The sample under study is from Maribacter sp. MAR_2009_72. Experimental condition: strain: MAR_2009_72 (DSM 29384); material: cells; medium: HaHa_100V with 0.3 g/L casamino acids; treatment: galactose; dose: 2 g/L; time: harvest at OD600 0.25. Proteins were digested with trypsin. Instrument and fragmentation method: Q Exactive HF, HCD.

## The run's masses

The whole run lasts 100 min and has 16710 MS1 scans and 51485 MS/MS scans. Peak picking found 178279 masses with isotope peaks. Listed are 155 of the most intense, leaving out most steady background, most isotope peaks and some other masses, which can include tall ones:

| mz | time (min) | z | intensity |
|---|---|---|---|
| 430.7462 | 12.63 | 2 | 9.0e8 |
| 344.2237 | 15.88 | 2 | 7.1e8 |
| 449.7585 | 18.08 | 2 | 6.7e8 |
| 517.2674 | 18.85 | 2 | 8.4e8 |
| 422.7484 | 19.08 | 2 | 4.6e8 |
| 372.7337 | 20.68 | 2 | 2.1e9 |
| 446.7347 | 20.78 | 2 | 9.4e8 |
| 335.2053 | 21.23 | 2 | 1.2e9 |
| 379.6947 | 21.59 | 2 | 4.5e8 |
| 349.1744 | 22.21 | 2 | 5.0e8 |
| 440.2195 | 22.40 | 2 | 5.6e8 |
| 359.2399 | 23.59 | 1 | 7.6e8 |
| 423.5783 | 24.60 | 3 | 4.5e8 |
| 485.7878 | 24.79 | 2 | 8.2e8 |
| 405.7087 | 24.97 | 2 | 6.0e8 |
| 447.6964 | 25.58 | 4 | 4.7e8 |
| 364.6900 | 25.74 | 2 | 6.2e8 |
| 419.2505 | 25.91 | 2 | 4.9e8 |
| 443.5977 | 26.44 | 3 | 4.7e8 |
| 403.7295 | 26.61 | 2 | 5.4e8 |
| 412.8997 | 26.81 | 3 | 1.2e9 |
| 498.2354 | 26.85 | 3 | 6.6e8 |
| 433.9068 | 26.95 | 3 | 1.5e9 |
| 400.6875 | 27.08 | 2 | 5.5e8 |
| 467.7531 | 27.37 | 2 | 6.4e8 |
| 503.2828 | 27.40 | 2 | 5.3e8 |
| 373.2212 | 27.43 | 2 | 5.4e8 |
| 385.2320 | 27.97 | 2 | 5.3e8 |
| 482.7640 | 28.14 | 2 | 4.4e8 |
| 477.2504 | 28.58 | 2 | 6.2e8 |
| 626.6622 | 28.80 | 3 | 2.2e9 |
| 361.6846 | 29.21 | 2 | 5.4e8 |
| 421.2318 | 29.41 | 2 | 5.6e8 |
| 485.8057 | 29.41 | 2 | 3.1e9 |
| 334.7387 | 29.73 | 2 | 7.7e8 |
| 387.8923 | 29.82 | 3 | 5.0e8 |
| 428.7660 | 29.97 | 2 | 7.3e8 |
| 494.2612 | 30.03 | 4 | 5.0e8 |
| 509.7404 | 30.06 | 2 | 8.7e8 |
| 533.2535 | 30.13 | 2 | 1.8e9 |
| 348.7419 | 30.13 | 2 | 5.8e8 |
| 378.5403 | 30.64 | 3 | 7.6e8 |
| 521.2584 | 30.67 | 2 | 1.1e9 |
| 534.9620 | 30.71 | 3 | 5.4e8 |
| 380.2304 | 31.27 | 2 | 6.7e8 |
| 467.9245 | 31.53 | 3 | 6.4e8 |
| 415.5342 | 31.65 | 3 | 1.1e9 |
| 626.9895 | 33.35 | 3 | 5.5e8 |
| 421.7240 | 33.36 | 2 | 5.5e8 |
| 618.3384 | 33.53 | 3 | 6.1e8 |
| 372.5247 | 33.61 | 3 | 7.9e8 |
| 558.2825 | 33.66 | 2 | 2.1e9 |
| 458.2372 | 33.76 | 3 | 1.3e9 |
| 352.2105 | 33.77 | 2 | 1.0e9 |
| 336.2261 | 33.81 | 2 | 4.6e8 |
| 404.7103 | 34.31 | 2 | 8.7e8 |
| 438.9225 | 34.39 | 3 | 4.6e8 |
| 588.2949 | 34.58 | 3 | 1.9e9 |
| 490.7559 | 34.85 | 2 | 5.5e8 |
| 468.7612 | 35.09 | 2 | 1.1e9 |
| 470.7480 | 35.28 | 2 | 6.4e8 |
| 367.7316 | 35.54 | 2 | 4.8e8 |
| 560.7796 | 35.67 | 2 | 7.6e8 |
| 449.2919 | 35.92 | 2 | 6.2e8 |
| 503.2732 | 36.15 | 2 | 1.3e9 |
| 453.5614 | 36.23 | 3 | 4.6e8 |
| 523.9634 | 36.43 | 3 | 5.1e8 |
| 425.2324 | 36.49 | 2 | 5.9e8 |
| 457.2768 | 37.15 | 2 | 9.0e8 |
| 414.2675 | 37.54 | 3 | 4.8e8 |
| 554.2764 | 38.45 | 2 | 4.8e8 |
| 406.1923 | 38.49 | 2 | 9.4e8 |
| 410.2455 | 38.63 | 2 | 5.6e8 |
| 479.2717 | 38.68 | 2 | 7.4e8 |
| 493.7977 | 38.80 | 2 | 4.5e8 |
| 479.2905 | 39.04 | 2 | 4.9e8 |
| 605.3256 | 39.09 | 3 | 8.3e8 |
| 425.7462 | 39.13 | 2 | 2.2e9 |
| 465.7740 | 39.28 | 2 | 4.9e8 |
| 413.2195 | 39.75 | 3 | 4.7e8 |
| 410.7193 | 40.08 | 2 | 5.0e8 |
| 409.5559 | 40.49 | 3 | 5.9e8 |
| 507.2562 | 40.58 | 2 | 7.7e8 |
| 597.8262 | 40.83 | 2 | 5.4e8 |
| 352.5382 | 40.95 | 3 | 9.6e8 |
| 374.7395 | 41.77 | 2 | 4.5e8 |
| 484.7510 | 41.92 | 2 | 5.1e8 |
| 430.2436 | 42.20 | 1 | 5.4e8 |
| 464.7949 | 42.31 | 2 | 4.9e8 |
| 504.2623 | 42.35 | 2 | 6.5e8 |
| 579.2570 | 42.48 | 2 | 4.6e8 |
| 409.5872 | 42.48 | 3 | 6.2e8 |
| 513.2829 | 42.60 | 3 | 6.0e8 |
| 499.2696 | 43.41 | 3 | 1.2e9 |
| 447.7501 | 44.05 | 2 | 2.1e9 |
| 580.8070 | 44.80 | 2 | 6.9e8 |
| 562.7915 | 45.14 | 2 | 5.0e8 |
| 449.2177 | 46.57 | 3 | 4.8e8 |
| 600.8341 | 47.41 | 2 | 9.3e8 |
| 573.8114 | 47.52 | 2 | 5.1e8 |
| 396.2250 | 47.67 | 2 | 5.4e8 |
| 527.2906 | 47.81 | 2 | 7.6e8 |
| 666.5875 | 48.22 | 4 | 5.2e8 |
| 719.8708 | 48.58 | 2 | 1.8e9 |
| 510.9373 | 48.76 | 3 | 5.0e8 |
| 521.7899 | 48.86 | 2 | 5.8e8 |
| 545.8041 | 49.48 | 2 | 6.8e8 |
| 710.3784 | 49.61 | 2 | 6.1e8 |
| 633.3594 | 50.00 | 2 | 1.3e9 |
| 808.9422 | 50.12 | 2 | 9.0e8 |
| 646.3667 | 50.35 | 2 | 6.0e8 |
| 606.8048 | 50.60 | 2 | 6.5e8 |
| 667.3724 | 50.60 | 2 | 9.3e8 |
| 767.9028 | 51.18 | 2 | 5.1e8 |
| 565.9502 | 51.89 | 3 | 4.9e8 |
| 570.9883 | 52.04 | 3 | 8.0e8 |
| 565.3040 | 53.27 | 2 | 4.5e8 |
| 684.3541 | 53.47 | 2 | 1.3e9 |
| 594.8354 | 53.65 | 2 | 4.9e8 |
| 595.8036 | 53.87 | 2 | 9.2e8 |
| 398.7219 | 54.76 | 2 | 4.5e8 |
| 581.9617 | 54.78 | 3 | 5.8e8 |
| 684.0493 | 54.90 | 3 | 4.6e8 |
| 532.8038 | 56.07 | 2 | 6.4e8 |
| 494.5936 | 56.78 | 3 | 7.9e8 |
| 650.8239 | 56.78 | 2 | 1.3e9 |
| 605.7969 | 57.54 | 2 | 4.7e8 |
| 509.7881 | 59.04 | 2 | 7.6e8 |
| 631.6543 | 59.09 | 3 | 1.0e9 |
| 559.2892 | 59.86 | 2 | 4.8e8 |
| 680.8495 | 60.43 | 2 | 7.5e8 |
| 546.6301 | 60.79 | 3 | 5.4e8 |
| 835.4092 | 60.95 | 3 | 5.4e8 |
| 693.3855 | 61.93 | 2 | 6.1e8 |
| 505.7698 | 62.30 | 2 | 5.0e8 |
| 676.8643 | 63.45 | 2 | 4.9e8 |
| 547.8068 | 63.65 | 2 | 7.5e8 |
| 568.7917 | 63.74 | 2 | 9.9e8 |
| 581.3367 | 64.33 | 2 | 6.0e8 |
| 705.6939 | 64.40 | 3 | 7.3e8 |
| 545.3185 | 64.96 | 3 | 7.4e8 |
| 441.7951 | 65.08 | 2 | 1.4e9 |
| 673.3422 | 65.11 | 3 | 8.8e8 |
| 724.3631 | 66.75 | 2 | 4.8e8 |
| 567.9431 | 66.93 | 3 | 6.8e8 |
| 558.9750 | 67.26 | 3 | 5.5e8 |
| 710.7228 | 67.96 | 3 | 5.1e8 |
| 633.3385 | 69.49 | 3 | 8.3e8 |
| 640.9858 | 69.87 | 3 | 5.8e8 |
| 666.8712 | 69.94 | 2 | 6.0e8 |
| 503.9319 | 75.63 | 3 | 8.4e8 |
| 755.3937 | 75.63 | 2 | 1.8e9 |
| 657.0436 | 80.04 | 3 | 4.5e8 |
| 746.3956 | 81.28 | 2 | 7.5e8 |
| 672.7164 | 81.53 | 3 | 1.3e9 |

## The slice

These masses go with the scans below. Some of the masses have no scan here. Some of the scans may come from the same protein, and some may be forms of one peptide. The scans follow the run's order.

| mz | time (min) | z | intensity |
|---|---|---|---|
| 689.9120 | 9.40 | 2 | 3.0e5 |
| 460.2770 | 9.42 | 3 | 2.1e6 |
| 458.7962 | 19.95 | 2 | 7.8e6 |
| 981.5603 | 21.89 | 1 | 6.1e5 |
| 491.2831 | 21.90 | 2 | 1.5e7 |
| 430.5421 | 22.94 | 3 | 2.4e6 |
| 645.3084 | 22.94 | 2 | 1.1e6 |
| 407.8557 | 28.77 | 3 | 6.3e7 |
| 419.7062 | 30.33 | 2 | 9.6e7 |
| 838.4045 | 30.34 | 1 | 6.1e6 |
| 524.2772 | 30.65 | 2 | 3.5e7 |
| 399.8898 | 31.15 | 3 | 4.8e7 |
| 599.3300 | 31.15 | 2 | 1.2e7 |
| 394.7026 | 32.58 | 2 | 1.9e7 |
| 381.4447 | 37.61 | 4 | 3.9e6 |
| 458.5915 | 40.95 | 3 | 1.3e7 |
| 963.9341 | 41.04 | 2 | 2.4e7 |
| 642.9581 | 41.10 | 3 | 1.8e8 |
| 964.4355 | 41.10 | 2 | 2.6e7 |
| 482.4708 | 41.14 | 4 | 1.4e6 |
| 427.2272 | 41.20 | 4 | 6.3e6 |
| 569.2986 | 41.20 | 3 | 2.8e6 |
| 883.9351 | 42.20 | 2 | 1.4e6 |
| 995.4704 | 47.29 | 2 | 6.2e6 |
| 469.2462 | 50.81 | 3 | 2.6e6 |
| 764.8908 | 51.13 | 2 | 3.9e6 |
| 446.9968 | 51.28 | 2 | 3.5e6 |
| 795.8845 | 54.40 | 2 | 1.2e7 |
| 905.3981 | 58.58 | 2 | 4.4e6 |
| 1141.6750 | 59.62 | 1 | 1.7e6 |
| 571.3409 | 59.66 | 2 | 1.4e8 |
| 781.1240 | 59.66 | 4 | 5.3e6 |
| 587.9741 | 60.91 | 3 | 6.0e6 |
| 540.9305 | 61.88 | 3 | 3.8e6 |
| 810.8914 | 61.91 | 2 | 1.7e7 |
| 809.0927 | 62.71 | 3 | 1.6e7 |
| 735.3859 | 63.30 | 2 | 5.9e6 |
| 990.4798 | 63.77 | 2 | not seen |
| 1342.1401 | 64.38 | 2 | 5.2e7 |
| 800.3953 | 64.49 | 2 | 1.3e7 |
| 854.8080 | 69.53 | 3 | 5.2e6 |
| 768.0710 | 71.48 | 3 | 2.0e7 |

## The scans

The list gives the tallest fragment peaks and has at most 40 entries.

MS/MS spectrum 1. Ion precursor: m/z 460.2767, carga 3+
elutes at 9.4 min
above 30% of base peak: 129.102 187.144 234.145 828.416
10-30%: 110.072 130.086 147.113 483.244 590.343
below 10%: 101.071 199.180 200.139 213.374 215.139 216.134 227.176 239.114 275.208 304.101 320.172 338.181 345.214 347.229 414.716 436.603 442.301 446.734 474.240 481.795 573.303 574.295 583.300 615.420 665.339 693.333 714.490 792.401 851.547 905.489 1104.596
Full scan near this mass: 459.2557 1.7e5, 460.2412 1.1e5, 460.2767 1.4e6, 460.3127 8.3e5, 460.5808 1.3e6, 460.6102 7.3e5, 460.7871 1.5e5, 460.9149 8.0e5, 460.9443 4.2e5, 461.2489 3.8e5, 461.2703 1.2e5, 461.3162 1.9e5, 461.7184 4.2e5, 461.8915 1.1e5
Potential peptides:
1. AKAEQHVQVIKK 99%
Explained peaks: [(147.113, "y(1)"), (275.208, "y(2)"), (615.420, "y(5)"), (714.490, "y(6)"), (851.547, "y(7)"), (590.343, "y(10)^2+"), (200.139, "b(2)"), (665.339, "b(6)"), (446.734, "b(8)^2+"), (129.102, "y(1)-H2O"), (130.086, "y(1)-NH3"), (481.795, "y(8)-NH3^2+"), (101.071, "imm Q"), (110.072, "imm H")]

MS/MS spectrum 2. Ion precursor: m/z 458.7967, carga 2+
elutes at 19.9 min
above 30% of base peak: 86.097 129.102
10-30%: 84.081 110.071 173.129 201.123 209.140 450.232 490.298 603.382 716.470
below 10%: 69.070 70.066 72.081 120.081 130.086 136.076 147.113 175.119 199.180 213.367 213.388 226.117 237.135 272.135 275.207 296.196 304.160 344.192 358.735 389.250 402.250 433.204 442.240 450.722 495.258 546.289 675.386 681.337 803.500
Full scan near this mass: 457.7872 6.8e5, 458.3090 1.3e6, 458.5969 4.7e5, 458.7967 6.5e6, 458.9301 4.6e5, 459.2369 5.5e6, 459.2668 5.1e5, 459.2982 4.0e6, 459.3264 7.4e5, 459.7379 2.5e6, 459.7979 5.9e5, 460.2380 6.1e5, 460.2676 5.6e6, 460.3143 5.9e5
Potential peptides:
1. ISIITGGKK 99%
Explained peaks: [(147.113, "y(1)"), (275.207, "y(2)"), (389.250, "y(4)"), (490.298, "y(5)"), (603.382, "y(6)"), (716.470, "y(7)"), (358.735, "y(7)^2+"), (803.500, "y(8)"), (402.250, "y(8)^2+"), (201.123, "b(2)"), (129.102, "y(1)-H2O"), (130.086, "y(1)-NH3"), (296.196, "b(3)-H2O"), (173.129, "a(2)"), (344.192, "int(TGGK)"), (84.081, "imm K-NH3"), (86.097, "imm L/I")]

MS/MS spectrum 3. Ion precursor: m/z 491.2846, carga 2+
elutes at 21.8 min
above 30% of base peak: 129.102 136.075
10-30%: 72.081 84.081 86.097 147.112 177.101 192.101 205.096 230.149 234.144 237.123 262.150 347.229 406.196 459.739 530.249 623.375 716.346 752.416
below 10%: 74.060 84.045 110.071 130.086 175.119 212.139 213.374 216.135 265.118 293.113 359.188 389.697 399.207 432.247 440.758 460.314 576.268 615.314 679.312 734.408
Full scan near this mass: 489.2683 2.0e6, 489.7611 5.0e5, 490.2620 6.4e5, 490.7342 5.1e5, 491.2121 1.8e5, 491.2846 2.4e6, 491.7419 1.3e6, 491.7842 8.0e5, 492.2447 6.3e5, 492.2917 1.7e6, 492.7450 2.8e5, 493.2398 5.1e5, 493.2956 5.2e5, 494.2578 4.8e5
Potential peptides:
1. TKEYLLSK 99%
Explained peaks: [(147.112, "y(1)"), (234.144, "y(2)"), (347.229, "y(3)"), (460.314, "y(4)"), (623.375, "y(5)"), (752.416, "y(6)"), (440.758, "y(7)^2+"), (230.149, "b(2)"), (359.188, "b(3)"), (129.102, "y(1)-H2O"), (130.086, "y(1)-NH3"), (216.135, "y(2)-H2O"), (734.408, "y(6)-H2O"), (432.247, "y(7)-NH3^2+"), (212.139, "b(2)-H2O"), (74.060, "a(1)"), (406.196, "int(EYL)"), (84.045, "imm E-H2O"), (84.081, "imm K-NH3"), (86.097, "imm L/I"), (136.075, "imm Y")]

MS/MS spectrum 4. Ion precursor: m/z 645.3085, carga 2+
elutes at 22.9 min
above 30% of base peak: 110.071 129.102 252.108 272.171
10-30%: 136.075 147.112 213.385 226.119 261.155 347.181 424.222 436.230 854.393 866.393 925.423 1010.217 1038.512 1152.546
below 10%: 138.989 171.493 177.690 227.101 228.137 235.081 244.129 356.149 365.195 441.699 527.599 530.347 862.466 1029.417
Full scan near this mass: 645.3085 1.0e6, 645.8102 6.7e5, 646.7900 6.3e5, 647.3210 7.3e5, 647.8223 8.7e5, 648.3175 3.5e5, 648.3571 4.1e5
Potential peptides:
1. HNLAVDSEYNK 99%
From: Galactokinase (SAMN05192545_1617, A0ABY0UFE2, Maribacter dokdonensis)
Explained peaks: [(147.112, "y(1)"), (261.155, "y(2)"), (424.222, "y(3)"), (854.393, "y(7)"), (925.423, "y(8)"), (1038.512, "y(9)"), (1152.546, "y(10)"), (252.108, "b(2)"), (365.195, "b(3)"), (436.230, "b(4)"), (866.393, "b(8)"), (129.102, "y(1)-H2O"), (244.129, "y(2)-NH3"), (235.081, "b(2)-NH3"), (347.181, "b(3)-H2O"), (110.071, "imm H"), (136.075, "imm Y")]

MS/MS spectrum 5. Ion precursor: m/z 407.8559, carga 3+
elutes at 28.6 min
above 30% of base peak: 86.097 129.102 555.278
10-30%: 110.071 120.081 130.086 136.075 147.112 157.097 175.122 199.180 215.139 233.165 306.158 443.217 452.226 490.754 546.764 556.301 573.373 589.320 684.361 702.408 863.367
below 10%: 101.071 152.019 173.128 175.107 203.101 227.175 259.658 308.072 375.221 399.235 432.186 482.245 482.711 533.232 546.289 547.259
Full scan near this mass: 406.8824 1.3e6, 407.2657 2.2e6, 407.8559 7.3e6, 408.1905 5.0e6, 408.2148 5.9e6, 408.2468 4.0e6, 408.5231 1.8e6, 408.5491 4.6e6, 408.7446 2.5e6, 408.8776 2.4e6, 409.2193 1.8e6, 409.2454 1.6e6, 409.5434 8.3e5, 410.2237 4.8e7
Potential peptides: no reliable match

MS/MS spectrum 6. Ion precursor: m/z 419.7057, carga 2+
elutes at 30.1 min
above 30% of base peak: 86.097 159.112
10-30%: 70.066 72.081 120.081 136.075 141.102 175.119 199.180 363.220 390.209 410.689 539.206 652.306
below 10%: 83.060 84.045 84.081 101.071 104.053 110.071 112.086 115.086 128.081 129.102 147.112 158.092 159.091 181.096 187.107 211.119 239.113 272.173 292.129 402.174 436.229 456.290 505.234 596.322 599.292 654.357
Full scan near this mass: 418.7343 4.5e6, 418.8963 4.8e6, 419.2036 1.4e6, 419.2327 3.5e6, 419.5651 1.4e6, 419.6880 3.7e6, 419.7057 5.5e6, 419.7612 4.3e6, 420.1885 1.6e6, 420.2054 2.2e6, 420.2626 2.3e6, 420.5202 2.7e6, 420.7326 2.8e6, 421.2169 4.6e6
Potential peptides:
1. SVFDGSAR 98%
Explained peaks: [(175.119, "y(1)"), (390.209, "y(4)"), (505.234, "y(5)"), (652.306, "y(6)"), (187.107, "b(2)"), (158.092, "y(1)-NH3"), (159.112, "a(2)"), (72.081, "imm V"), (112.086, "imm R-NH3"), (120.081, "imm F")]

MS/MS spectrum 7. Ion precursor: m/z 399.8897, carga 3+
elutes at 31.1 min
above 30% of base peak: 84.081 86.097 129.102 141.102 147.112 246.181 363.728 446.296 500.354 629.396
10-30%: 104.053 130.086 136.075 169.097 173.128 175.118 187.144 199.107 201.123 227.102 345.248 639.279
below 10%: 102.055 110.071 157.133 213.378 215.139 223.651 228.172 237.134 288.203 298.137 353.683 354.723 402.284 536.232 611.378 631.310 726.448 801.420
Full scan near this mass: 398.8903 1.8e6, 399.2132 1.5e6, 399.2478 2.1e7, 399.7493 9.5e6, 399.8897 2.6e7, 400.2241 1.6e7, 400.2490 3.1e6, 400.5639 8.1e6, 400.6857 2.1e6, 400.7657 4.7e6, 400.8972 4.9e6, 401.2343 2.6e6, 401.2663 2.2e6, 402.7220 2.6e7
Potential peptides:
1. MKEYSITVVK 99%
From: Fe-S cluster biogenesis protein NfuA, 4Fe-4S-binding domain (SAMN05192545_2764, A0ABY0US23, Maribacter dokdonensis)
Explained peaks: [(147.112, "y(1)"), (246.181, "y(2)"), (345.248, "y(3)"), (173.128, "y(3)^2+"), (446.296, "y(4)"), (223.651, "y(4)^2+"), (639.279, "b(5)"), (129.102, "y(1)-H2O"), (130.086, "y(1)-NH3"), (228.172, "y(2)-H2O"), (215.139, "y(4)-NH3^2+"), (201.123, "int(SI)"), (84.081, "imm K-NH3"), (86.097, "imm L/I"), (102.055, "imm E"), (104.053, "imm M"), (136.075, "imm Y")]
Looks chimeric with: APEVILR (2+), giving b(2) 169.097, y(1) 175.118, y(2) 288.203, b(3) 298.137, y(4) 500.354, y(5) 629.396, y(6) 726.448

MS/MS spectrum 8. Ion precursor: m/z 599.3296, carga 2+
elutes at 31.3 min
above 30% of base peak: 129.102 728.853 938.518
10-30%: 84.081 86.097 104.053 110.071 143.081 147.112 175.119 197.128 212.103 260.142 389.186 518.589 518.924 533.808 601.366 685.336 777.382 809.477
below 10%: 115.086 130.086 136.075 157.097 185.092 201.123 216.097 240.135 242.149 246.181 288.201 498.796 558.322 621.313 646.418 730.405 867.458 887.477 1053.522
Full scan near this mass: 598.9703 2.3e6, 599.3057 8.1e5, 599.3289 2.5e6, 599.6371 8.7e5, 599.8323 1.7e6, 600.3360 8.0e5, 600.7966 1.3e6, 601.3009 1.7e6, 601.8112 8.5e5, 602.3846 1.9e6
Potential peptides:
1. MKEYSITVVK 99%
From: Fe-S cluster biogenesis protein NfuA, 4Fe-4S-binding domain (SAMN05192545_2764, A0ABY0US23, Maribacter dokdonensis)
Explained peaks: [(147.112, "y(1)"), (246.181, "y(2)"), (646.418, "y(6)"), (809.477, "y(7)"), (938.518, "y(8)"), (533.808, "y(9)^2+"), (260.142, "b(2)"), (389.186, "b(3)"), (129.102, "y(1)-H2O"), (130.086, "y(1)-NH3"), (84.081, "imm K-NH3"), (86.097, "imm L/I"), (104.053, "imm M"), (136.075, "imm Y")]

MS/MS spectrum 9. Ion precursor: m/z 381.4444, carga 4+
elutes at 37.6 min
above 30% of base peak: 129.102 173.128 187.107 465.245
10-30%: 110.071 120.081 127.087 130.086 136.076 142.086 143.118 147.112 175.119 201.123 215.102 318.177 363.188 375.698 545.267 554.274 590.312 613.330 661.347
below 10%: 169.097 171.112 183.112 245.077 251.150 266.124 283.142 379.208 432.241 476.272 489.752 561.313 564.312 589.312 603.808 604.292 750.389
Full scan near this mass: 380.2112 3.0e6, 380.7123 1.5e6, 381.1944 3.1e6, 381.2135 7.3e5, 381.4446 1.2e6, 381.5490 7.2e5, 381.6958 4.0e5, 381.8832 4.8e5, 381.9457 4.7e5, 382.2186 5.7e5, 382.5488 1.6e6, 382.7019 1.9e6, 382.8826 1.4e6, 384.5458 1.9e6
Potential peptides:
1. DVTVEDLHHISEK at M+1 99%
Explained peaks: [(147.112, "y(1)"), (363.188, "y(3)"), (476.272, "y(4)"), (613.330, "y(5)"), (750.389, "y(6)"), (375.698, "y(6)^2+"), (432.241, "y(7)^2+"), (489.752, "y(8)^2+"), (554.274, "y(9)^2+"), (603.808, "y(10)^2+"), (215.102, "b(2)"), (129.102, "y(1)-H2O"), (130.086, "y(1)-NH3"), (545.267, "y(9)-H2O^2+"), (187.107, "a(2)"), (173.128, "int(VT-CO)"), (183.112, "int(VT-H2O)"), (201.123, "int(VT)"), (245.077, "int(ED)"), (251.150, "int(LH)"), (110.071, "imm H")]

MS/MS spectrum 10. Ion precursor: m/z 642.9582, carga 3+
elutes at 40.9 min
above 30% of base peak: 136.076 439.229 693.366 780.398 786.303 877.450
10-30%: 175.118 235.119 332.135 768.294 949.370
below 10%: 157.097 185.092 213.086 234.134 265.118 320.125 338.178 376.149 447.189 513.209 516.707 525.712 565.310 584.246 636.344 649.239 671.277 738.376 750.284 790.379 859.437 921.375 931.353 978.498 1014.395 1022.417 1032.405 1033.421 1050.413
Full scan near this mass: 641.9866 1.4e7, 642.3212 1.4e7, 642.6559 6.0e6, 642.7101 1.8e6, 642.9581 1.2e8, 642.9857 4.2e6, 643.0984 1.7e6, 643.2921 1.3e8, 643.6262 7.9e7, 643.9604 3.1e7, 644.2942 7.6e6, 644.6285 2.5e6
Potential peptides:
1. HPDYASDYTPSGANLYR 99%
Explained peaks: [(175.118, "y(1)"), (338.178, "y(2)"), (565.310, "y(4)"), (636.344, "y(5)"), (693.366, "y(6)"), (780.398, "y(7)"), (877.450, "y(8)"), (439.229, "y(8)^2+"), (978.498, "y(9)"), (235.119, "b(2)"), (513.209, "b(4)"), (584.246, "b(5)"), (671.277, "b(6)"), (786.303, "b(7)"), (949.370, "b(8)"), (1050.413, "b(9)"), (525.712, "b(9)^2+"), (859.437, "y(8)-H2O"), (332.135, "b(3)-H2O"), (768.294, "b(7)-H2O"), (931.353, "b(8)-H2O"), (1032.405, "b(9)-H2O"), (516.707, "b(9)-H2O^2+"), (921.375, "a(8)"), (1022.417, "a(9)"), (157.097, "int(PS-CO)"), (185.092, "int(PS)"), (213.086, "int(PD)"), (265.118, "int(YT)"), (376.149, "int(PDY)"), (447.189, "int(PDYA)"), (136.076, "imm Y")]

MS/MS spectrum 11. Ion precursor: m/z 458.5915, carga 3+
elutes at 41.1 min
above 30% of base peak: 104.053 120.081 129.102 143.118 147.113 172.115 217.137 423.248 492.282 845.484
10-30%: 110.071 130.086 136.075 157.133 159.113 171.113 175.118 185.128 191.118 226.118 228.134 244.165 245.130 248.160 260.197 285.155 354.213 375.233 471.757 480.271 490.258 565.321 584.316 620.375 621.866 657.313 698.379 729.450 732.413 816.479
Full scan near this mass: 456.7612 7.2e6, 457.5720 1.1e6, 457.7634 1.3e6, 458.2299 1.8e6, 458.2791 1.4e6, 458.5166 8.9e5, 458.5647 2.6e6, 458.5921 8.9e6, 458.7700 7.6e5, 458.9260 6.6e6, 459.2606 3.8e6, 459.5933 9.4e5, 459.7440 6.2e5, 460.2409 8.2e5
Potential peptides:
1. MLGLNPQKPFTK 99%
From: Biotin synthase (bioB, A0A1H4KB77, Maribacter dokdonensis)
Explained peaks: [(147.113, "y(1)"), (248.160, "y(2)"), (492.282, "y(4)"), (620.375, "y(5)"), (845.484, "y(7)"), (423.248, "y(7)^2+"), (480.271, "y(8)^2+"), (565.321, "y(10)^2+"), (621.866, "y(11)^2+"), (245.130, "b(2)"), (129.102, "y(1)-H2O"), (130.086, "y(1)-NH3"), (471.757, "y(8)-NH3^2+"), (217.137, "a(2)"), (143.118, "int(LG-CO)"), (171.113, "int(LG)"), (226.118, "int(PQ)"), (228.134, "int(LN)"), (285.155, "int(GLN)"), (354.213, "int(PQK)"), (104.053, "imm M"), (120.081, "imm F")]

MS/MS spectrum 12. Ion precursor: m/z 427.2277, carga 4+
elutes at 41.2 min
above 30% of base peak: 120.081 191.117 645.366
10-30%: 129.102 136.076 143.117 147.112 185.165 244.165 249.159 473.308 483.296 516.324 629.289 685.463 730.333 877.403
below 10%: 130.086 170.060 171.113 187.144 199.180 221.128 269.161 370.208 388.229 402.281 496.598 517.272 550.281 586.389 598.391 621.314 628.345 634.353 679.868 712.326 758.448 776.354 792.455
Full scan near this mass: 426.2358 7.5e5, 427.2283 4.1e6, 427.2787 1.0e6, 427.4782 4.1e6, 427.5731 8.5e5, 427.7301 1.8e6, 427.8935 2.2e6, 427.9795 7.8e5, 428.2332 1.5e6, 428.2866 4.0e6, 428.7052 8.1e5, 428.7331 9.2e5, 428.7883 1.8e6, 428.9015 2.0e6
Potential peptides:
1. AFEDRLDTIENVRK 99%
From: Biotin synthase (bioB, A0A1H4KB77, Maribacter dokdonensis)
Explained peaks: [(147.112, "y(1)"), (402.281, "y(3)"), (516.324, "y(4)"), (645.366, "y(5)"), (758.448, "y(6)"), (679.868, "y(11)^2+"), (496.598, "y(12)^3+"), (129.102, "y(1)-H2O"), (130.086, "y(1)-NH3"), (628.345, "y(5)-NH3"), (191.117, "a(2)"), (120.081, "imm F")]

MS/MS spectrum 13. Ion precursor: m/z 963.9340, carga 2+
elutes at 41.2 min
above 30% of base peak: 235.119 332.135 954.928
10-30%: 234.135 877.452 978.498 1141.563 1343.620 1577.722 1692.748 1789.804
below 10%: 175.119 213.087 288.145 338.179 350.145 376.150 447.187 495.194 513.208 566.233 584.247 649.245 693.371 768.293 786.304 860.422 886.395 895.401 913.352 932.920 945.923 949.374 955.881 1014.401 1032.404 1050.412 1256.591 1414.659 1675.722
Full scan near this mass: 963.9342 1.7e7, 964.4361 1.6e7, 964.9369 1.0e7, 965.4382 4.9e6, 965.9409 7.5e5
The same neutral mass as scan 10, at another charge and at about the same time. The peaks in common include that scan's b(7), b(8), b(9), y(1), y(2), y(6), y(8) and y(9).
Potential peptides:
1. HPDYASDYTPSGANLYR 99%
Explained peaks: [(175.119, "y(1)"), (338.179, "y(2)"), (693.371, "y(6)"), (877.452, "y(8)"), (978.498, "y(9)"), (1141.563, "y(10)"), (1256.591, "y(11)"), (1343.620, "y(12)"), (1414.659, "y(13)"), (1577.722, "y(14)"), (1692.748, "y(15)"), (1789.804, "y(16)"), (895.401, "y(16)^2+"), (235.119, "b(2)"), (350.145, "b(3)"), (513.208, "b(4)"), (584.247, "b(5)"), (786.304, "b(7)"), (949.374, "b(8)"), (1050.412, "b(9)"), (860.422, "y(8)-NH3"), (1675.722, "y(15)-NH3"), (886.395, "y(16)-H2O^2+"), (332.135, "b(3)-H2O"), (495.194, "b(4)-H2O"), (566.233, "b(5)-H2O"), (768.293, "b(7)-H2O"), (1032.404, "b(9)-H2O"), (954.928, "prec-H2O^2+"), (213.087, "int(PD)"), (376.150, "int(PDY)"), (447.187, "int(PDYA)"), (649.245, "int(PDYASD)")]

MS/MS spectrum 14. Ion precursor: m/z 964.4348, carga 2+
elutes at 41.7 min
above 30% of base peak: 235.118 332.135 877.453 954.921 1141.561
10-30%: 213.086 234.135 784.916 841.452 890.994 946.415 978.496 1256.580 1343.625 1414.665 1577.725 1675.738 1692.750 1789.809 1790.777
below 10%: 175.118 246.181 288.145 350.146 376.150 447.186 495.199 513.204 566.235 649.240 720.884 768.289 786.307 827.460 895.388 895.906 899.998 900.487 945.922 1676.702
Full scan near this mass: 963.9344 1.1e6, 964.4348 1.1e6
Potential peptides:
1. HPDYASDYTPSGANLYR at M+1 99%
Explained peaks: [(175.118, "y(1)"), (877.453, "y(8)"), (978.496, "y(9)"), (1141.561, "y(10)"), (1256.580, "y(11)"), (1343.625, "y(12)"), (1414.665, "y(13)"), (1577.725, "y(14)"), (1692.750, "y(15)"), (1789.809, "y(16)"), (235.118, "b(2)"), (350.146, "b(3)"), (513.204, "b(4)"), (786.307, "b(7)"), (1675.738, "y(15)-NH3"), (332.135, "b(3)-H2O"), (495.199, "b(4)-H2O"), (566.235, "b(5)-H2O"), (768.289, "b(7)-H2O"), (954.921, "prec-H2O^2+"), (213.086, "int(PD)"), (376.150, "int(PDY)"), (447.186, "int(PDYA)")]

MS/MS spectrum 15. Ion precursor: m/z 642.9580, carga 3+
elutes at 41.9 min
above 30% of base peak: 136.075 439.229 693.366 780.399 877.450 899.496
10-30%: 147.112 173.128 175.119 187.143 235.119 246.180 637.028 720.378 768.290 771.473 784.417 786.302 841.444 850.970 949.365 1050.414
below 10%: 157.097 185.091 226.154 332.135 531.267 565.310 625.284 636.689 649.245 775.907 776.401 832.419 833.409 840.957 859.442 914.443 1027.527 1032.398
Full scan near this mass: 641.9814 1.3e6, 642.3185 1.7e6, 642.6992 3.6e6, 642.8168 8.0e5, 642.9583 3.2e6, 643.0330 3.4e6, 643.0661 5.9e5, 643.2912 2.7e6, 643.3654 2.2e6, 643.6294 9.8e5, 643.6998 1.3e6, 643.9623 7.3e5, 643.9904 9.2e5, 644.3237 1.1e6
The same precursor as scan 10. Recurring here: scan 10's b(8), b(9), y(1), y(4), y(6), y(7), y(8) and y(8)^2+.
Potential peptides:
1. HPDYASDYTPSGANLYR 99%
Explained peaks: [(175.119, "y(1)"), (565.310, "y(4)"), (693.366, "y(6)"), (780.399, "y(7)"), (877.450, "y(8)"), (439.229, "y(8)^2+"), (235.119, "b(2)"), (786.302, "b(7)"), (949.365, "b(8)"), (1050.414, "b(9)"), (859.442, "y(8)-H2O"), (332.135, "b(3)-H2O"), (768.290, "b(7)-H2O"), (1032.398, "b(9)-H2O"), (157.097, "int(PS-CO)"), (185.091, "int(PS)"), (649.245, "int(PDYASD)"), (136.075, "imm Y")]

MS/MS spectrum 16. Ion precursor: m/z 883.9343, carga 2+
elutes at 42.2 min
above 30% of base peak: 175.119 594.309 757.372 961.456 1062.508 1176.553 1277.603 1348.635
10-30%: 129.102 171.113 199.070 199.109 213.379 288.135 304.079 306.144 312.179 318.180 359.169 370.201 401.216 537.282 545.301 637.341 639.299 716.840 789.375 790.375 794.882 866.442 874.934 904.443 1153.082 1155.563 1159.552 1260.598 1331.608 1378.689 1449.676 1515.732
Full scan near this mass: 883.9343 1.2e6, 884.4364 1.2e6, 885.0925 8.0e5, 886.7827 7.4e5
Potential peptides:
1. LGFTATNTGFYGPQHR 99%
Explained peaks: [(175.119, "y(1)"), (312.179, "y(2)"), (537.282, "y(4)"), (594.309, "y(5)"), (757.372, "y(6)"), (904.443, "y(7)"), (961.456, "y(8)"), (1062.508, "y(9)"), (1176.553, "y(10)"), (1277.603, "y(11)"), (639.299, "y(11)^2+"), (1348.635, "y(12)"), (1449.676, "y(13)"), (171.113, "b(2)"), (318.180, "b(3)"), (1260.598, "y(11)-NH3"), (1331.608, "y(12)-NH3"), (716.840, "y(13)-NH3^2+"), (790.375, "y(14)-NH3^2+"), (401.216, "b(4)-H2O"), (789.375, "b(8)-NH3"), (1155.563, "b(11)-H2O"), (874.934, "prec-H2O^2+"), (288.135, "int(GFT-H2O)"), (306.144, "int(GFT)")]

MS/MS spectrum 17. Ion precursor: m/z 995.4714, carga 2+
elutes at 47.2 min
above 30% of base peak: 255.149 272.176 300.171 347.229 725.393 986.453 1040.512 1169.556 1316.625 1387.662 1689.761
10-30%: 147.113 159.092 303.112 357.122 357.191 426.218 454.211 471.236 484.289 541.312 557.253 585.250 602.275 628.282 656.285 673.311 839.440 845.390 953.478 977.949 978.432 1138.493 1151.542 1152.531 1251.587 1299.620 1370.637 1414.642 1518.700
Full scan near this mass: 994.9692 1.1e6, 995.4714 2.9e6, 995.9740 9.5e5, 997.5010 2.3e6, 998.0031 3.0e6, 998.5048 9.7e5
Potential peptides:
1. WLGNMAFESNNPSGH(ox)ALK at M+1 50%
Explained peaks: [(147.113, "y(1)"), (484.289, "y(4)"), (541.312, "y(5)"), (725.393, "y(7)"), (839.440, "y(8)"), (953.478, "y(9)"), (1040.512, "y(10)"), (1169.556, "y(11)"), (1316.625, "y(12)"), (1387.662, "y(13)"), (1518.700, "y(14)"), (1689.761, "y(16)"), (845.390, "y(16)^2+"), (300.171, "b(2)"), (357.191, "b(3)"), (471.236, "b(4)"), (602.275, "b(5)"), (673.311, "b(6)"), (1151.542, "y(11)-H2O"), (1152.531, "y(11)-NH3"), (1370.637, "y(13)-NH3"), (454.211, "b(4)-NH3"), (585.250, "b(5)-NH3"), (656.285, "b(6)-NH3"), (272.176, "a(2)"), (986.453, "prec-NH3^2+"), (303.112, "int(GNM)"), (159.092, "imm W")]

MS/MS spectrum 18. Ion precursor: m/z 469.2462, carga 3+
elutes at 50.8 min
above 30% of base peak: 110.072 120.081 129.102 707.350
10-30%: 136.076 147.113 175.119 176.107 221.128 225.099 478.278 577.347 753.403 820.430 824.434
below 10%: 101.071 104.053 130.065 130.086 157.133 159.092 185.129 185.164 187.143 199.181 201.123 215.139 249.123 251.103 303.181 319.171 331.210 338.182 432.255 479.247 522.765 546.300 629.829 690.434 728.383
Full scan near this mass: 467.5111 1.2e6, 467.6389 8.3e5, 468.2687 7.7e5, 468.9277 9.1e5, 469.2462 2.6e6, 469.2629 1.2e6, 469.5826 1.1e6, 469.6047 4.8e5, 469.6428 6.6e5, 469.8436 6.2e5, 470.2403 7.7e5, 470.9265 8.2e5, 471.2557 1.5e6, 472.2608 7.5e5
Potential peptides:
1. FTISHIGSMLSGR 99%
Explained peaks: [(175.119, "y(1)"), (319.171, "y(3)"), (432.255, "y(4)"), (707.350, "y(7)"), (820.430, "y(8)"), (479.247, "y(9)^2+"), (522.765, "y(10)^2+"), (629.829, "y(12)^2+"), (249.123, "b(2)"), (221.128, "a(2)"), (187.143, "int(TI-CO)"), (201.123, "int(IS)"), (215.139, "int(TI)"), (225.099, "int(SH)"), (338.182, "int(ISH)"), (104.053, "imm M"), (110.072, "imm H"), (120.081, "imm F")]

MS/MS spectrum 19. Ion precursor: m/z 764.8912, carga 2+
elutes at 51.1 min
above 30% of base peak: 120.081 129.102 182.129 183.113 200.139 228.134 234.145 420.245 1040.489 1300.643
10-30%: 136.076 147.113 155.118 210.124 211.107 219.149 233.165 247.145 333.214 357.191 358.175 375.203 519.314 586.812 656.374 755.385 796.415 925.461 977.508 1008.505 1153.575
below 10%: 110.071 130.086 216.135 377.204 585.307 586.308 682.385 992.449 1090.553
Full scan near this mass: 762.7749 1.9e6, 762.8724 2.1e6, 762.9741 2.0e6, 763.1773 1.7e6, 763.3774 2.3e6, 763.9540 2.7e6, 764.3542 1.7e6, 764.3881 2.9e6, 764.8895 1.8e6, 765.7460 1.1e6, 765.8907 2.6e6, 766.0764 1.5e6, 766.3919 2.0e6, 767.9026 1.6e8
Potential peptides:
1. QVFIDENYVSVSK at M+1 99%
From: Fe-S cluster biogenesis protein NfuA, 4Fe-4S-binding domain (SAMN05192545_2764, A0ABY0US23, Maribacter dokdonensis)
Explained peaks: [(147.113, "y(1)"), (234.145, "y(2)"), (333.214, "y(3)"), (420.245, "y(4)"), (519.314, "y(5)"), (796.415, "y(7)"), (925.461, "y(8)"), (1040.489, "y(9)"), (1153.575, "y(10)"), (1300.643, "y(11)"), (228.134, "b(2)"), (375.203, "b(3)"), (129.102, "y(1)-H2O"), (130.086, "y(1)-NH3"), (216.135, "y(2)-H2O"), (210.124, "b(2)-H2O"), (211.107, "b(2)-NH3"), (357.191, "b(3)-H2O"), (358.175, "b(3)-NH3"), (585.307, "b(5)-H2O"), (200.139, "a(2)"), (755.385, "prec-H2O^2+"), (219.149, "int(VF-CO)"), (247.145, "int(VF)"), (120.081, "imm F"), (136.076, "imm Y"), (586.308, "b(5)-H2O isotope")]

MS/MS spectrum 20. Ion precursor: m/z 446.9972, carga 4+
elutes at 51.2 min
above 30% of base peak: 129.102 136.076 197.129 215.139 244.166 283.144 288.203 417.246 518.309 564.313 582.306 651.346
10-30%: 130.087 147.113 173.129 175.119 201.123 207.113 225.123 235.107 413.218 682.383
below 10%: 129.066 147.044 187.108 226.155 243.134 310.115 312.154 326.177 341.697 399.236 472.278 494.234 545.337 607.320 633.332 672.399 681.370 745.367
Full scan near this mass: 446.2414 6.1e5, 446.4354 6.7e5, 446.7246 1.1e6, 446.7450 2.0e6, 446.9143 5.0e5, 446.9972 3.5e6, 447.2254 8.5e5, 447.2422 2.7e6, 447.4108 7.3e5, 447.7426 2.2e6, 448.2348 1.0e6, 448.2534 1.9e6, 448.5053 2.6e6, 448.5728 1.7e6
Potential peptides:
1. YGDHLALKDVSLDIPK at M+1 80%
Explained peaks: [(147.113, "y(1)"), (244.166, "y(2)"), (472.278, "y(4)"), (672.399, "y(6)"), (129.102, "y(1)-H2O"), (130.087, "y(1)-NH3"), (226.155, "y(2)-H2O"), (310.115, "int(GDH)"), (136.076, "imm Y")]

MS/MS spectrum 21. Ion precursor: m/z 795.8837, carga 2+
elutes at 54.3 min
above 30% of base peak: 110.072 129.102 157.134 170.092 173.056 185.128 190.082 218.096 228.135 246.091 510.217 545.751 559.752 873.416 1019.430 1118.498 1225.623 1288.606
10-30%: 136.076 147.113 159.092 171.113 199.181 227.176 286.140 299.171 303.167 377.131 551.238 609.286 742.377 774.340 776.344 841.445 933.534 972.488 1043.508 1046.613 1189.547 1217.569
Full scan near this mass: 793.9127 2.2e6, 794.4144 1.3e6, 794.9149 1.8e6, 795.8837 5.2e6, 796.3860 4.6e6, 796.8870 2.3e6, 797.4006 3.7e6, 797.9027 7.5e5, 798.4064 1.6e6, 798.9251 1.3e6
Potential peptides:
1. NMMGDKVNEVVALNG 99%
From: Fe-S cluster biogenesis protein NfuA, 4Fe-4S-binding domain (SAMN05192545_2764, A0ABY0US23, Maribacter dokdonensis)
Explained peaks: [(190.082, "y(2)"), (303.167, "y(3)"), (246.091, "b(2)"), (377.131, "b(3)"), (776.344, "b(7)"), (1019.430, "b(9)"), (510.217, "b(9)^2+"), (1118.498, "b(10)"), (559.752, "b(10)^2+"), (1217.569, "b(11)"), (609.286, "b(11)^2+"), (1288.606, "b(12)"), (173.056, "y(2)-NH3"), (286.140, "y(3)-NH3"), (551.238, "b(10)-NH3^2+"), (218.096, "a(2)"), (157.134, "int(AL-CO)"), (171.113, "int(VA)"), (185.128, "int(AL)"), (228.135, "int(LN)"), (299.171, "int(ALN)")]

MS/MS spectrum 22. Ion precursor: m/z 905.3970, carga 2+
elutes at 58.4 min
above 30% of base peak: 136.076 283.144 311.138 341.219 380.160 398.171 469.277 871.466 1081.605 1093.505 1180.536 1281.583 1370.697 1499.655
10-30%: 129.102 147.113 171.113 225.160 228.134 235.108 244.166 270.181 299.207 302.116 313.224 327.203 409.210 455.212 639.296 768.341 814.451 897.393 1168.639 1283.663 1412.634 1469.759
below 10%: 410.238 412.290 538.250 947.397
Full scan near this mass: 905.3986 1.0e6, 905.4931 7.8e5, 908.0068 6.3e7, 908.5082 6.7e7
Potential peptides:
1. YFSMTSPVEETEFDK 99%
Explained peaks: [(147.113, "y(1)"), (409.210, "y(3)"), (538.250, "y(4)"), (639.296, "y(5)"), (768.341, "y(6)"), (1093.505, "y(9)"), (1180.536, "y(10)"), (1281.583, "y(11)"), (1412.634, "y(12)"), (1499.655, "y(13)"), (311.138, "b(2)"), (398.171, "b(3)"), (129.102, "y(1)-H2O"), (380.160, "b(3)-H2O"), (283.144, "a(2)"), (235.108, "int(FS)"), (455.212, "int(PVEE)"), (136.076, "imm Y")]
Looks chimeric with: IGVAVSDSPIGPFTPQPK (2+), giving b(2) 171.113, y(2) 244.166, b(3) 270.181, b(4) 341.219, y(4) 469.277, y(7) 814.451, y(8) 871.466, y(10) 1081.605, y(11) 1168.639, y(12) 1283.663, y(13) 1370.697, y(14) 1469.759

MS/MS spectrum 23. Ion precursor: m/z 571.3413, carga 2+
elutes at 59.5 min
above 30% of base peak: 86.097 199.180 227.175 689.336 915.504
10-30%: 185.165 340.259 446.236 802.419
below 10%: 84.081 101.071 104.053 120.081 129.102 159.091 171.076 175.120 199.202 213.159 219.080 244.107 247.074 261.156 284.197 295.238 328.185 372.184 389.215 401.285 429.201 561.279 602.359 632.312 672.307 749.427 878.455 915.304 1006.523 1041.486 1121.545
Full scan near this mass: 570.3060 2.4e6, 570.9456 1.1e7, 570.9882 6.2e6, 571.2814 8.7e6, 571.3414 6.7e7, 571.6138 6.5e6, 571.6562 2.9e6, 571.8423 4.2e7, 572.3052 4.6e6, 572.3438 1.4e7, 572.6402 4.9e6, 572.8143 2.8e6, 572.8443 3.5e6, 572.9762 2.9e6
Potential peptides:
1. IILLGWGQNK 99%
Explained peaks: [(261.156, "y(2)"), (389.215, "y(3)"), (446.236, "y(4)"), (632.312, "y(5)"), (689.336, "y(6)"), (802.419, "y(7)"), (915.504, "y(8)"), (227.175, "b(2)"), (340.259, "b(3)"), (129.102, "y(1)-H2O"), (372.184, "y(3)-NH3"), (672.307, "y(6)-NH3"), (199.180, "a(2)"), (244.107, "int(GW)"), (284.197, "int(LLG)"), (84.081, "imm K-NH3"), (86.097, "imm L/I"), (101.071, "imm Q"), (159.091, "imm W")]

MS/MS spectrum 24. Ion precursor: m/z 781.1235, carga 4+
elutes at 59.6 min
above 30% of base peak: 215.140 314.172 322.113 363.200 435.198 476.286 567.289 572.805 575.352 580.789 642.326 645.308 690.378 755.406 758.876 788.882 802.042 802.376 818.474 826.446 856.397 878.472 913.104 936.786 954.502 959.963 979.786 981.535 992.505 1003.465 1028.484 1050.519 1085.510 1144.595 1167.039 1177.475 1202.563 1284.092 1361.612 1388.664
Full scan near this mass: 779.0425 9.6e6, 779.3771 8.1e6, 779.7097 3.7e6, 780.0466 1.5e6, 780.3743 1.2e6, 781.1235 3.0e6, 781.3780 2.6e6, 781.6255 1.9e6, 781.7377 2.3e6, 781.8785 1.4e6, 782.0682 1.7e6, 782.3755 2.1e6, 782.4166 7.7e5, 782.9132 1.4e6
Potential peptides:
1. LAEAGLYAYNHNLDTSEDYYKDVISTR 99%
From: Biotin synthase (bioB, A0A1H4KB77, Maribacter dokdonensis)
Explained peaks: [(363.200, "y(3)"), (476.286, "y(4)"), (575.352, "y(5)"), (690.378, "y(6)"), (818.474, "y(7)"), (981.535, "y(8)"), (1144.595, "y(9)"), (572.805, "y(9)^2+"), (1388.664, "y(11)"), (788.882, "y(13)^2+"), (959.963, "y(16)^2+"), (1028.484, "y(17)^2+"), (1085.510, "y(18)^2+"), (1167.039, "y(19)^2+"), (1202.563, "y(20)^2+"), (802.042, "y(20)^3+"), (1284.092, "y(21)^2+"), (856.397, "y(21)^3+"), (913.104, "y(23)^3+"), (936.786, "y(24)^3+"), (979.786, "y(25)^3+"), (1003.465, "y(26)^3+"), (314.172, "b(3)"), (802.376, "y(20)^3+ isotope")]

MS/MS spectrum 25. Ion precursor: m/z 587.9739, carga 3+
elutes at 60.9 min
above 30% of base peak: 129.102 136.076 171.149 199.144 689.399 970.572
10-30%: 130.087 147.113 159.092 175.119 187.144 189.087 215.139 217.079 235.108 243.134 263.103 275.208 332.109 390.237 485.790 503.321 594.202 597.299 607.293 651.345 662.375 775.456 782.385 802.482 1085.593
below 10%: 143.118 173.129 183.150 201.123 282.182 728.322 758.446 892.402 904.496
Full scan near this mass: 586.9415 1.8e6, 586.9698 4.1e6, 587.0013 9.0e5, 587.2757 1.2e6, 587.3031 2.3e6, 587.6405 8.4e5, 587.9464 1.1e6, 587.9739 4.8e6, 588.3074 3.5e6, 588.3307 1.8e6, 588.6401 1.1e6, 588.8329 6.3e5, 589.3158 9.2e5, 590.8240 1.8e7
Potential peptides:
1. VVFDTDDPAIWIDKK 99%
Explained peaks: [(147.113, "y(1)"), (275.208, "y(2)"), (390.237, "y(3)"), (503.321, "y(4)"), (689.399, "y(5)"), (802.482, "y(6)"), (970.572, "y(8)"), (485.790, "y(8)^2+"), (1085.593, "y(9)"), (651.345, "y(11)^2+"), (782.385, "y(13)^2+"), (199.144, "b(2)"), (129.102, "y(1)-H2O"), (130.087, "y(1)-NH3"), (171.149, "a(2)"), (235.108, "int(FD-CO)"), (263.103, "int(FD)"), (282.182, "int(PAI)"), (332.109, "int(DTD)"), (159.092, "imm W")]

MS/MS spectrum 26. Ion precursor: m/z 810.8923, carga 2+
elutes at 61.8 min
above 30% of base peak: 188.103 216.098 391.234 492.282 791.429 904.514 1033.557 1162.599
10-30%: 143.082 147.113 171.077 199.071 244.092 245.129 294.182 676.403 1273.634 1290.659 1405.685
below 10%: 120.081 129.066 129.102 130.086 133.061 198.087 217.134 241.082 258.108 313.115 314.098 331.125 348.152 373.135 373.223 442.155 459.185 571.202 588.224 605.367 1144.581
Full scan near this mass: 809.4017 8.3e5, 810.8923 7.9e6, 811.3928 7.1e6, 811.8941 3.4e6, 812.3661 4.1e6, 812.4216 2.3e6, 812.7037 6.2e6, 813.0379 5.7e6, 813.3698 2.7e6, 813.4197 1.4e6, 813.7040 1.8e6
Potential peptides:
1. NTDQEEIDALTPFK 99%
Explained peaks: [(147.113, "y(1)"), (294.182, "y(2)"), (391.234, "y(3)"), (492.282, "y(4)"), (605.367, "y(5)"), (676.403, "y(6)"), (791.429, "y(7)"), (904.514, "y(8)"), (1033.557, "y(9)"), (1162.599, "y(10)"), (1290.659, "y(11)"), (1405.685, "y(12)"), (216.098, "b(2)"), (331.125, "b(3)"), (459.185, "b(4)"), (588.224, "b(5)"), (129.102, "y(1)-H2O"), (130.086, "y(1)-NH3"), (373.223, "y(3)-H2O"), (1144.581, "y(10)-H2O"), (1273.634, "y(11)-NH3"), (198.087, "b(2)-H2O"), (199.071, "b(2)-NH3"), (313.115, "b(3)-H2O"), (314.098, "b(3)-NH3"), (442.155, "b(4)-NH3"), (571.202, "b(5)-NH3"), (188.103, "a(2)"), (217.134, "int(PF-CO)"), (244.092, "int(DQ)"), (245.129, "int(PF)"), (258.108, "int(QE)"), (373.135, "int(DQE)"), (120.081, "imm F")]

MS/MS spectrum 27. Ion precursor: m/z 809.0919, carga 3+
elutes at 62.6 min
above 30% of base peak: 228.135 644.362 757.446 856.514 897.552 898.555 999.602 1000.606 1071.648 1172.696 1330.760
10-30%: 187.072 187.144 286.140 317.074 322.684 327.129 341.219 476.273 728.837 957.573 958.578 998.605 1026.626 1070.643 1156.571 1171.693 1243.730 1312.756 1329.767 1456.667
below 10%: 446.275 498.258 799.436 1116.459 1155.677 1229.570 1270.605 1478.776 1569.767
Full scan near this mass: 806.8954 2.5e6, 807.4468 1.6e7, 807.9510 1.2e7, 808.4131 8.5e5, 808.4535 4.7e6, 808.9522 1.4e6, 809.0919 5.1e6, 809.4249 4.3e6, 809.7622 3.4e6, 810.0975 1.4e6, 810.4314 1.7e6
Potential peptides:
1. INLIGEHTDYNQ(deam)GLVLPASIEK 80%
2. INLIGEHTDYN(deam)QGLVLPASIEK 10%
The site of the modification is ambiguous.
From: Galactokinase (SAMN05192545_1617, A0ABY0UFE2, Maribacter dokdonensis)
Explained peaks (first sequence): [(476.273, "y(4)"), (644.362, "y(6)"), (322.684, "y(6)^2+"), (757.446, "y(7)"), (856.514, "y(8)"), (1026.626, "y(10)"), (1155.677, "y(11)"), (228.135, "b(2)"), (341.219, "b(3)"), (1156.571, "b(10)"), (1270.605, "b(11)"), (1456.667, "b(13)"), (728.837, "b(13)^2+"), (1569.767, "b(14)"), (498.258, "int(PASIE)")]

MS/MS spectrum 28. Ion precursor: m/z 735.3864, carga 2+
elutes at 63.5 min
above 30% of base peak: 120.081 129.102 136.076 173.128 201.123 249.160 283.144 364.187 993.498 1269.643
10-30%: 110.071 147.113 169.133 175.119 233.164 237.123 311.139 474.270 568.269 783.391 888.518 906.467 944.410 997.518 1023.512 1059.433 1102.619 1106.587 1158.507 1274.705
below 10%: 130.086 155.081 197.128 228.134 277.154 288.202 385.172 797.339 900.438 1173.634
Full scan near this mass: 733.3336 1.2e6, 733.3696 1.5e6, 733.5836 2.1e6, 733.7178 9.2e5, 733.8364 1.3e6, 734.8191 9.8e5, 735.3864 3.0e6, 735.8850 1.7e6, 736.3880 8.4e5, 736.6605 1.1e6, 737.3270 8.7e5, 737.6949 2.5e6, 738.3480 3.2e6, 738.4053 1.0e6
Potential peptides:
1. TVYISGDFIGLER 99%
From: Fe-S cluster biogenesis protein NfuA, 4Fe-4S-binding domain (SAMN05192545_2764, A0ABY0US23, Maribacter dokdonensis)
Explained peaks: [(175.119, "y(1)"), (474.270, "y(4)"), (906.467, "y(8)"), (993.498, "y(9)"), (1106.587, "y(10)"), (1269.643, "y(11)"), (201.123, "b(2)"), (364.187, "b(3)"), (173.128, "a(2)"), (249.160, "int(YI-CO)"), (277.154, "int(YI)"), (120.081, "imm F"), (136.076, "imm Y")]

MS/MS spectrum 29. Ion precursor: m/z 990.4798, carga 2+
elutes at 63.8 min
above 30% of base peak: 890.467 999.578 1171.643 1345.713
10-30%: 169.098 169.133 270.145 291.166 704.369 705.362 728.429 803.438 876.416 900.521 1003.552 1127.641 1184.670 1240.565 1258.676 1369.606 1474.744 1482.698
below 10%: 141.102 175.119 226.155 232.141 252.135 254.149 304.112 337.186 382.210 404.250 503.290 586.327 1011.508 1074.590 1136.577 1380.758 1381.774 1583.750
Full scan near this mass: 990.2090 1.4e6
Potential peptides:
1. IDPATLENDSDYEILGSK 90%
Explained peaks: [(291.166, "y(3)"), (404.250, "y(4)"), (1011.508, "y(9)"), (1240.565, "y(11)"), (1369.606, "y(12)"), (1482.698, "y(13)"), (1583.750, "y(14)"), (876.416, "y(16)^2+")]

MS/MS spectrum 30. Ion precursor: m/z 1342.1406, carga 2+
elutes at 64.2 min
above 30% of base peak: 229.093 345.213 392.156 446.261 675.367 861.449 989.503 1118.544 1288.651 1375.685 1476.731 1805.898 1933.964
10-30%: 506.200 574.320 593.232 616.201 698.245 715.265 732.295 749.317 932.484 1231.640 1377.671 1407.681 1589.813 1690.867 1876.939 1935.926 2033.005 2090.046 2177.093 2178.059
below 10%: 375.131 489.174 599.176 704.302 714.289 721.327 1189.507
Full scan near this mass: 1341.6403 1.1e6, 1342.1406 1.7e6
Potential peptides: not identified

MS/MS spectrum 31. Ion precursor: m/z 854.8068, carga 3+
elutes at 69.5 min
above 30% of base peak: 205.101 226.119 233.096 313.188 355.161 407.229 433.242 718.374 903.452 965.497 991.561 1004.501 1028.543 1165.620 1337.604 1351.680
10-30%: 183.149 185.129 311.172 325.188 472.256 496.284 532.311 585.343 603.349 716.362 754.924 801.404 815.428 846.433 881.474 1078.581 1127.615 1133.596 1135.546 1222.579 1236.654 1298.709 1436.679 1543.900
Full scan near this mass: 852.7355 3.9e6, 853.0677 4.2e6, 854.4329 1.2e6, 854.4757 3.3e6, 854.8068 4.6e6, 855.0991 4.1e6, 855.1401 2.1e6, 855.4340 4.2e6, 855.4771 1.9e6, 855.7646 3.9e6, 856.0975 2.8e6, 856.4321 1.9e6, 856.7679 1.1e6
Potential peptides:
1. TMLSNTLEKPITQIPQVFIPYK at M+1 55%
Explained peaks: [(407.229, "y(3)"), (991.561, "y(8)"), (496.284, "y(8)^2+"), (1543.900, "y(13)"), (233.096, "b(2)"), (205.101, "a(2)"), (325.188, "int(PQV)"), (472.256, "int(PQVF)"), (585.343, "int(PQVFI)")]

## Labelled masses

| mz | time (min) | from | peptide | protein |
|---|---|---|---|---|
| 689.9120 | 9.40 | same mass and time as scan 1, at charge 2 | AKAEQHVQVIKK | - |
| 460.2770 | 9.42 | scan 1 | AKAEQHVQVIKK | - |
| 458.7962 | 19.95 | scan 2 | ISIITGGKK | - |
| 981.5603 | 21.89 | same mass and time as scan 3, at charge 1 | TKEYLLSK | - |
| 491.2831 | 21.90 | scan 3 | TKEYLLSK | - |
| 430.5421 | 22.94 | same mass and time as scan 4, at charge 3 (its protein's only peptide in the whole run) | HNLAVDSEYNK | Galactokinase (A0ABY0UFE2) (rests on one peptide) |
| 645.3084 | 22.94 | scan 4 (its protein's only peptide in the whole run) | HNLAVDSEYNK | Galactokinase (A0ABY0UFE2) (rests on one peptide) |
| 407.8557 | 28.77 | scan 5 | unknown | - |
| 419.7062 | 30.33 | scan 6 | SVFDGSAR | - |
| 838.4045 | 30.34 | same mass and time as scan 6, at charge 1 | SVFDGSAR | - |
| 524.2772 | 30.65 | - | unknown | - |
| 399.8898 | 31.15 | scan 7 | MKEYSITVVK | Fe-S cluster biogenesis protein NfuA, 4Fe-4S-binding domain (A0ABY0US23) |
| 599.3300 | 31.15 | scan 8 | MKEYSITVVK | Fe-S cluster biogenesis protein NfuA, 4Fe-4S-binding domain (A0ABY0US23) |
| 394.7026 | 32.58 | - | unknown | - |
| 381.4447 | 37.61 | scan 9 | DVTVEDLHHISEK at M+1 | - |
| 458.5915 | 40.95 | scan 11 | MLGLNPQKPFTK | bioB |
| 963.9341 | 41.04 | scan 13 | HPDYASDYTPSGANLYR | - |
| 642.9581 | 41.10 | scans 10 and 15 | HPDYASDYTPSGANLYR | - |
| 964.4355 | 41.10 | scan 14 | HPDYASDYTPSGANLYR at M+1 | - |
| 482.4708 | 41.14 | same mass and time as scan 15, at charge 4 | HPDYASDYTPSGANLYR | - |
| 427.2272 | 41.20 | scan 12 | AFEDRLDTIENVRK | bioB |
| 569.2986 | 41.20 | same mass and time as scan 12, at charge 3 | AFEDRLDTIENVRK | bioB |
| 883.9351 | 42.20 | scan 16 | LGFTATNTGFYGPQHR | - |
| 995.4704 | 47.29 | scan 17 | WLGNMAFESNNPSGH(ox)ALK at M+1 (uncertain) | - |
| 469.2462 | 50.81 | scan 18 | FTISHIGSMLSGR | - |
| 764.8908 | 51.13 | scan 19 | QVFIDENYVSVSK at M+1 | Fe-S cluster biogenesis protein NfuA, 4Fe-4S-binding domain (A0ABY0US23) |
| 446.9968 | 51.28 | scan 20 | YGDHLALKDVSLDIPK at M+1 (uncertain) | - |
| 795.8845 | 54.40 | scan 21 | NMMGDKVNEVVALNG | Fe-S cluster biogenesis protein NfuA, 4Fe-4S-binding domain (A0ABY0US23) |
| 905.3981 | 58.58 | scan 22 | YFSMTSPVEETEFDK | - |
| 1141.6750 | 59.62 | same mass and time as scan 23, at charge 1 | IILLGWGQNK | - |
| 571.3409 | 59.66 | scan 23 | IILLGWGQNK | - |
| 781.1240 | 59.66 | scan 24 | LAEAGLYAYNHNLDTSEDYYKDVISTR | bioB |
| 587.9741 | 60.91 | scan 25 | VVFDTDDPAIWIDKK | - |
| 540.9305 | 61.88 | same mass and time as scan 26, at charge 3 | NTDQEEIDALTPFK | - |
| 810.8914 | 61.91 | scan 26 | NTDQEEIDALTPFK | - |
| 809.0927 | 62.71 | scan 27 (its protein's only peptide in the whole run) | INLIGEHTDYNQ(deam)GLVLPASIEK (site uncertain) | Galactokinase (A0ABY0UFE2) (rests on one peptide) |
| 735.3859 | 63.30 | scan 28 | TVYISGDFIGLER | Fe-S cluster biogenesis protein NfuA, 4Fe-4S-binding domain (A0ABY0US23) |
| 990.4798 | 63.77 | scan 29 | IDPATLENDSDYEILGSK | - |
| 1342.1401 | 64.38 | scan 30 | unknown | - |
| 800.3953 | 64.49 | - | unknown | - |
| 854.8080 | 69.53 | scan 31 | TMLSNTLEKPITQIPQVFIPYK at M+1 (uncertain) | - |
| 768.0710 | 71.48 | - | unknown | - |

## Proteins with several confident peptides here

- Scans 4 and 27: 2 peptides of Galactokinase (SAMN05192545_1617, A0ABY0UFE2, Maribacter dokdonensis). These scans cover residues 27-48 and 213-223 of its 385 residues.
- Scans 7, 8, 19, 21 and 28: 4 peptides of Fe-S cluster biogenesis protein NfuA, 4Fe-4S-binding domain (SAMN05192545_2764, A0ABY0US23, Maribacter dokdonensis). These scans cover residues 1-10, 56-68, 158-170 and 289-303 of its 303 residues.
- Scans 11, 12 and 24: 3 peptides of Biotin synthase (bioB, A0A1H4KB77, Maribacter dokdonensis). These scans cover residues 144-184 and 309-320 of its 364 residues.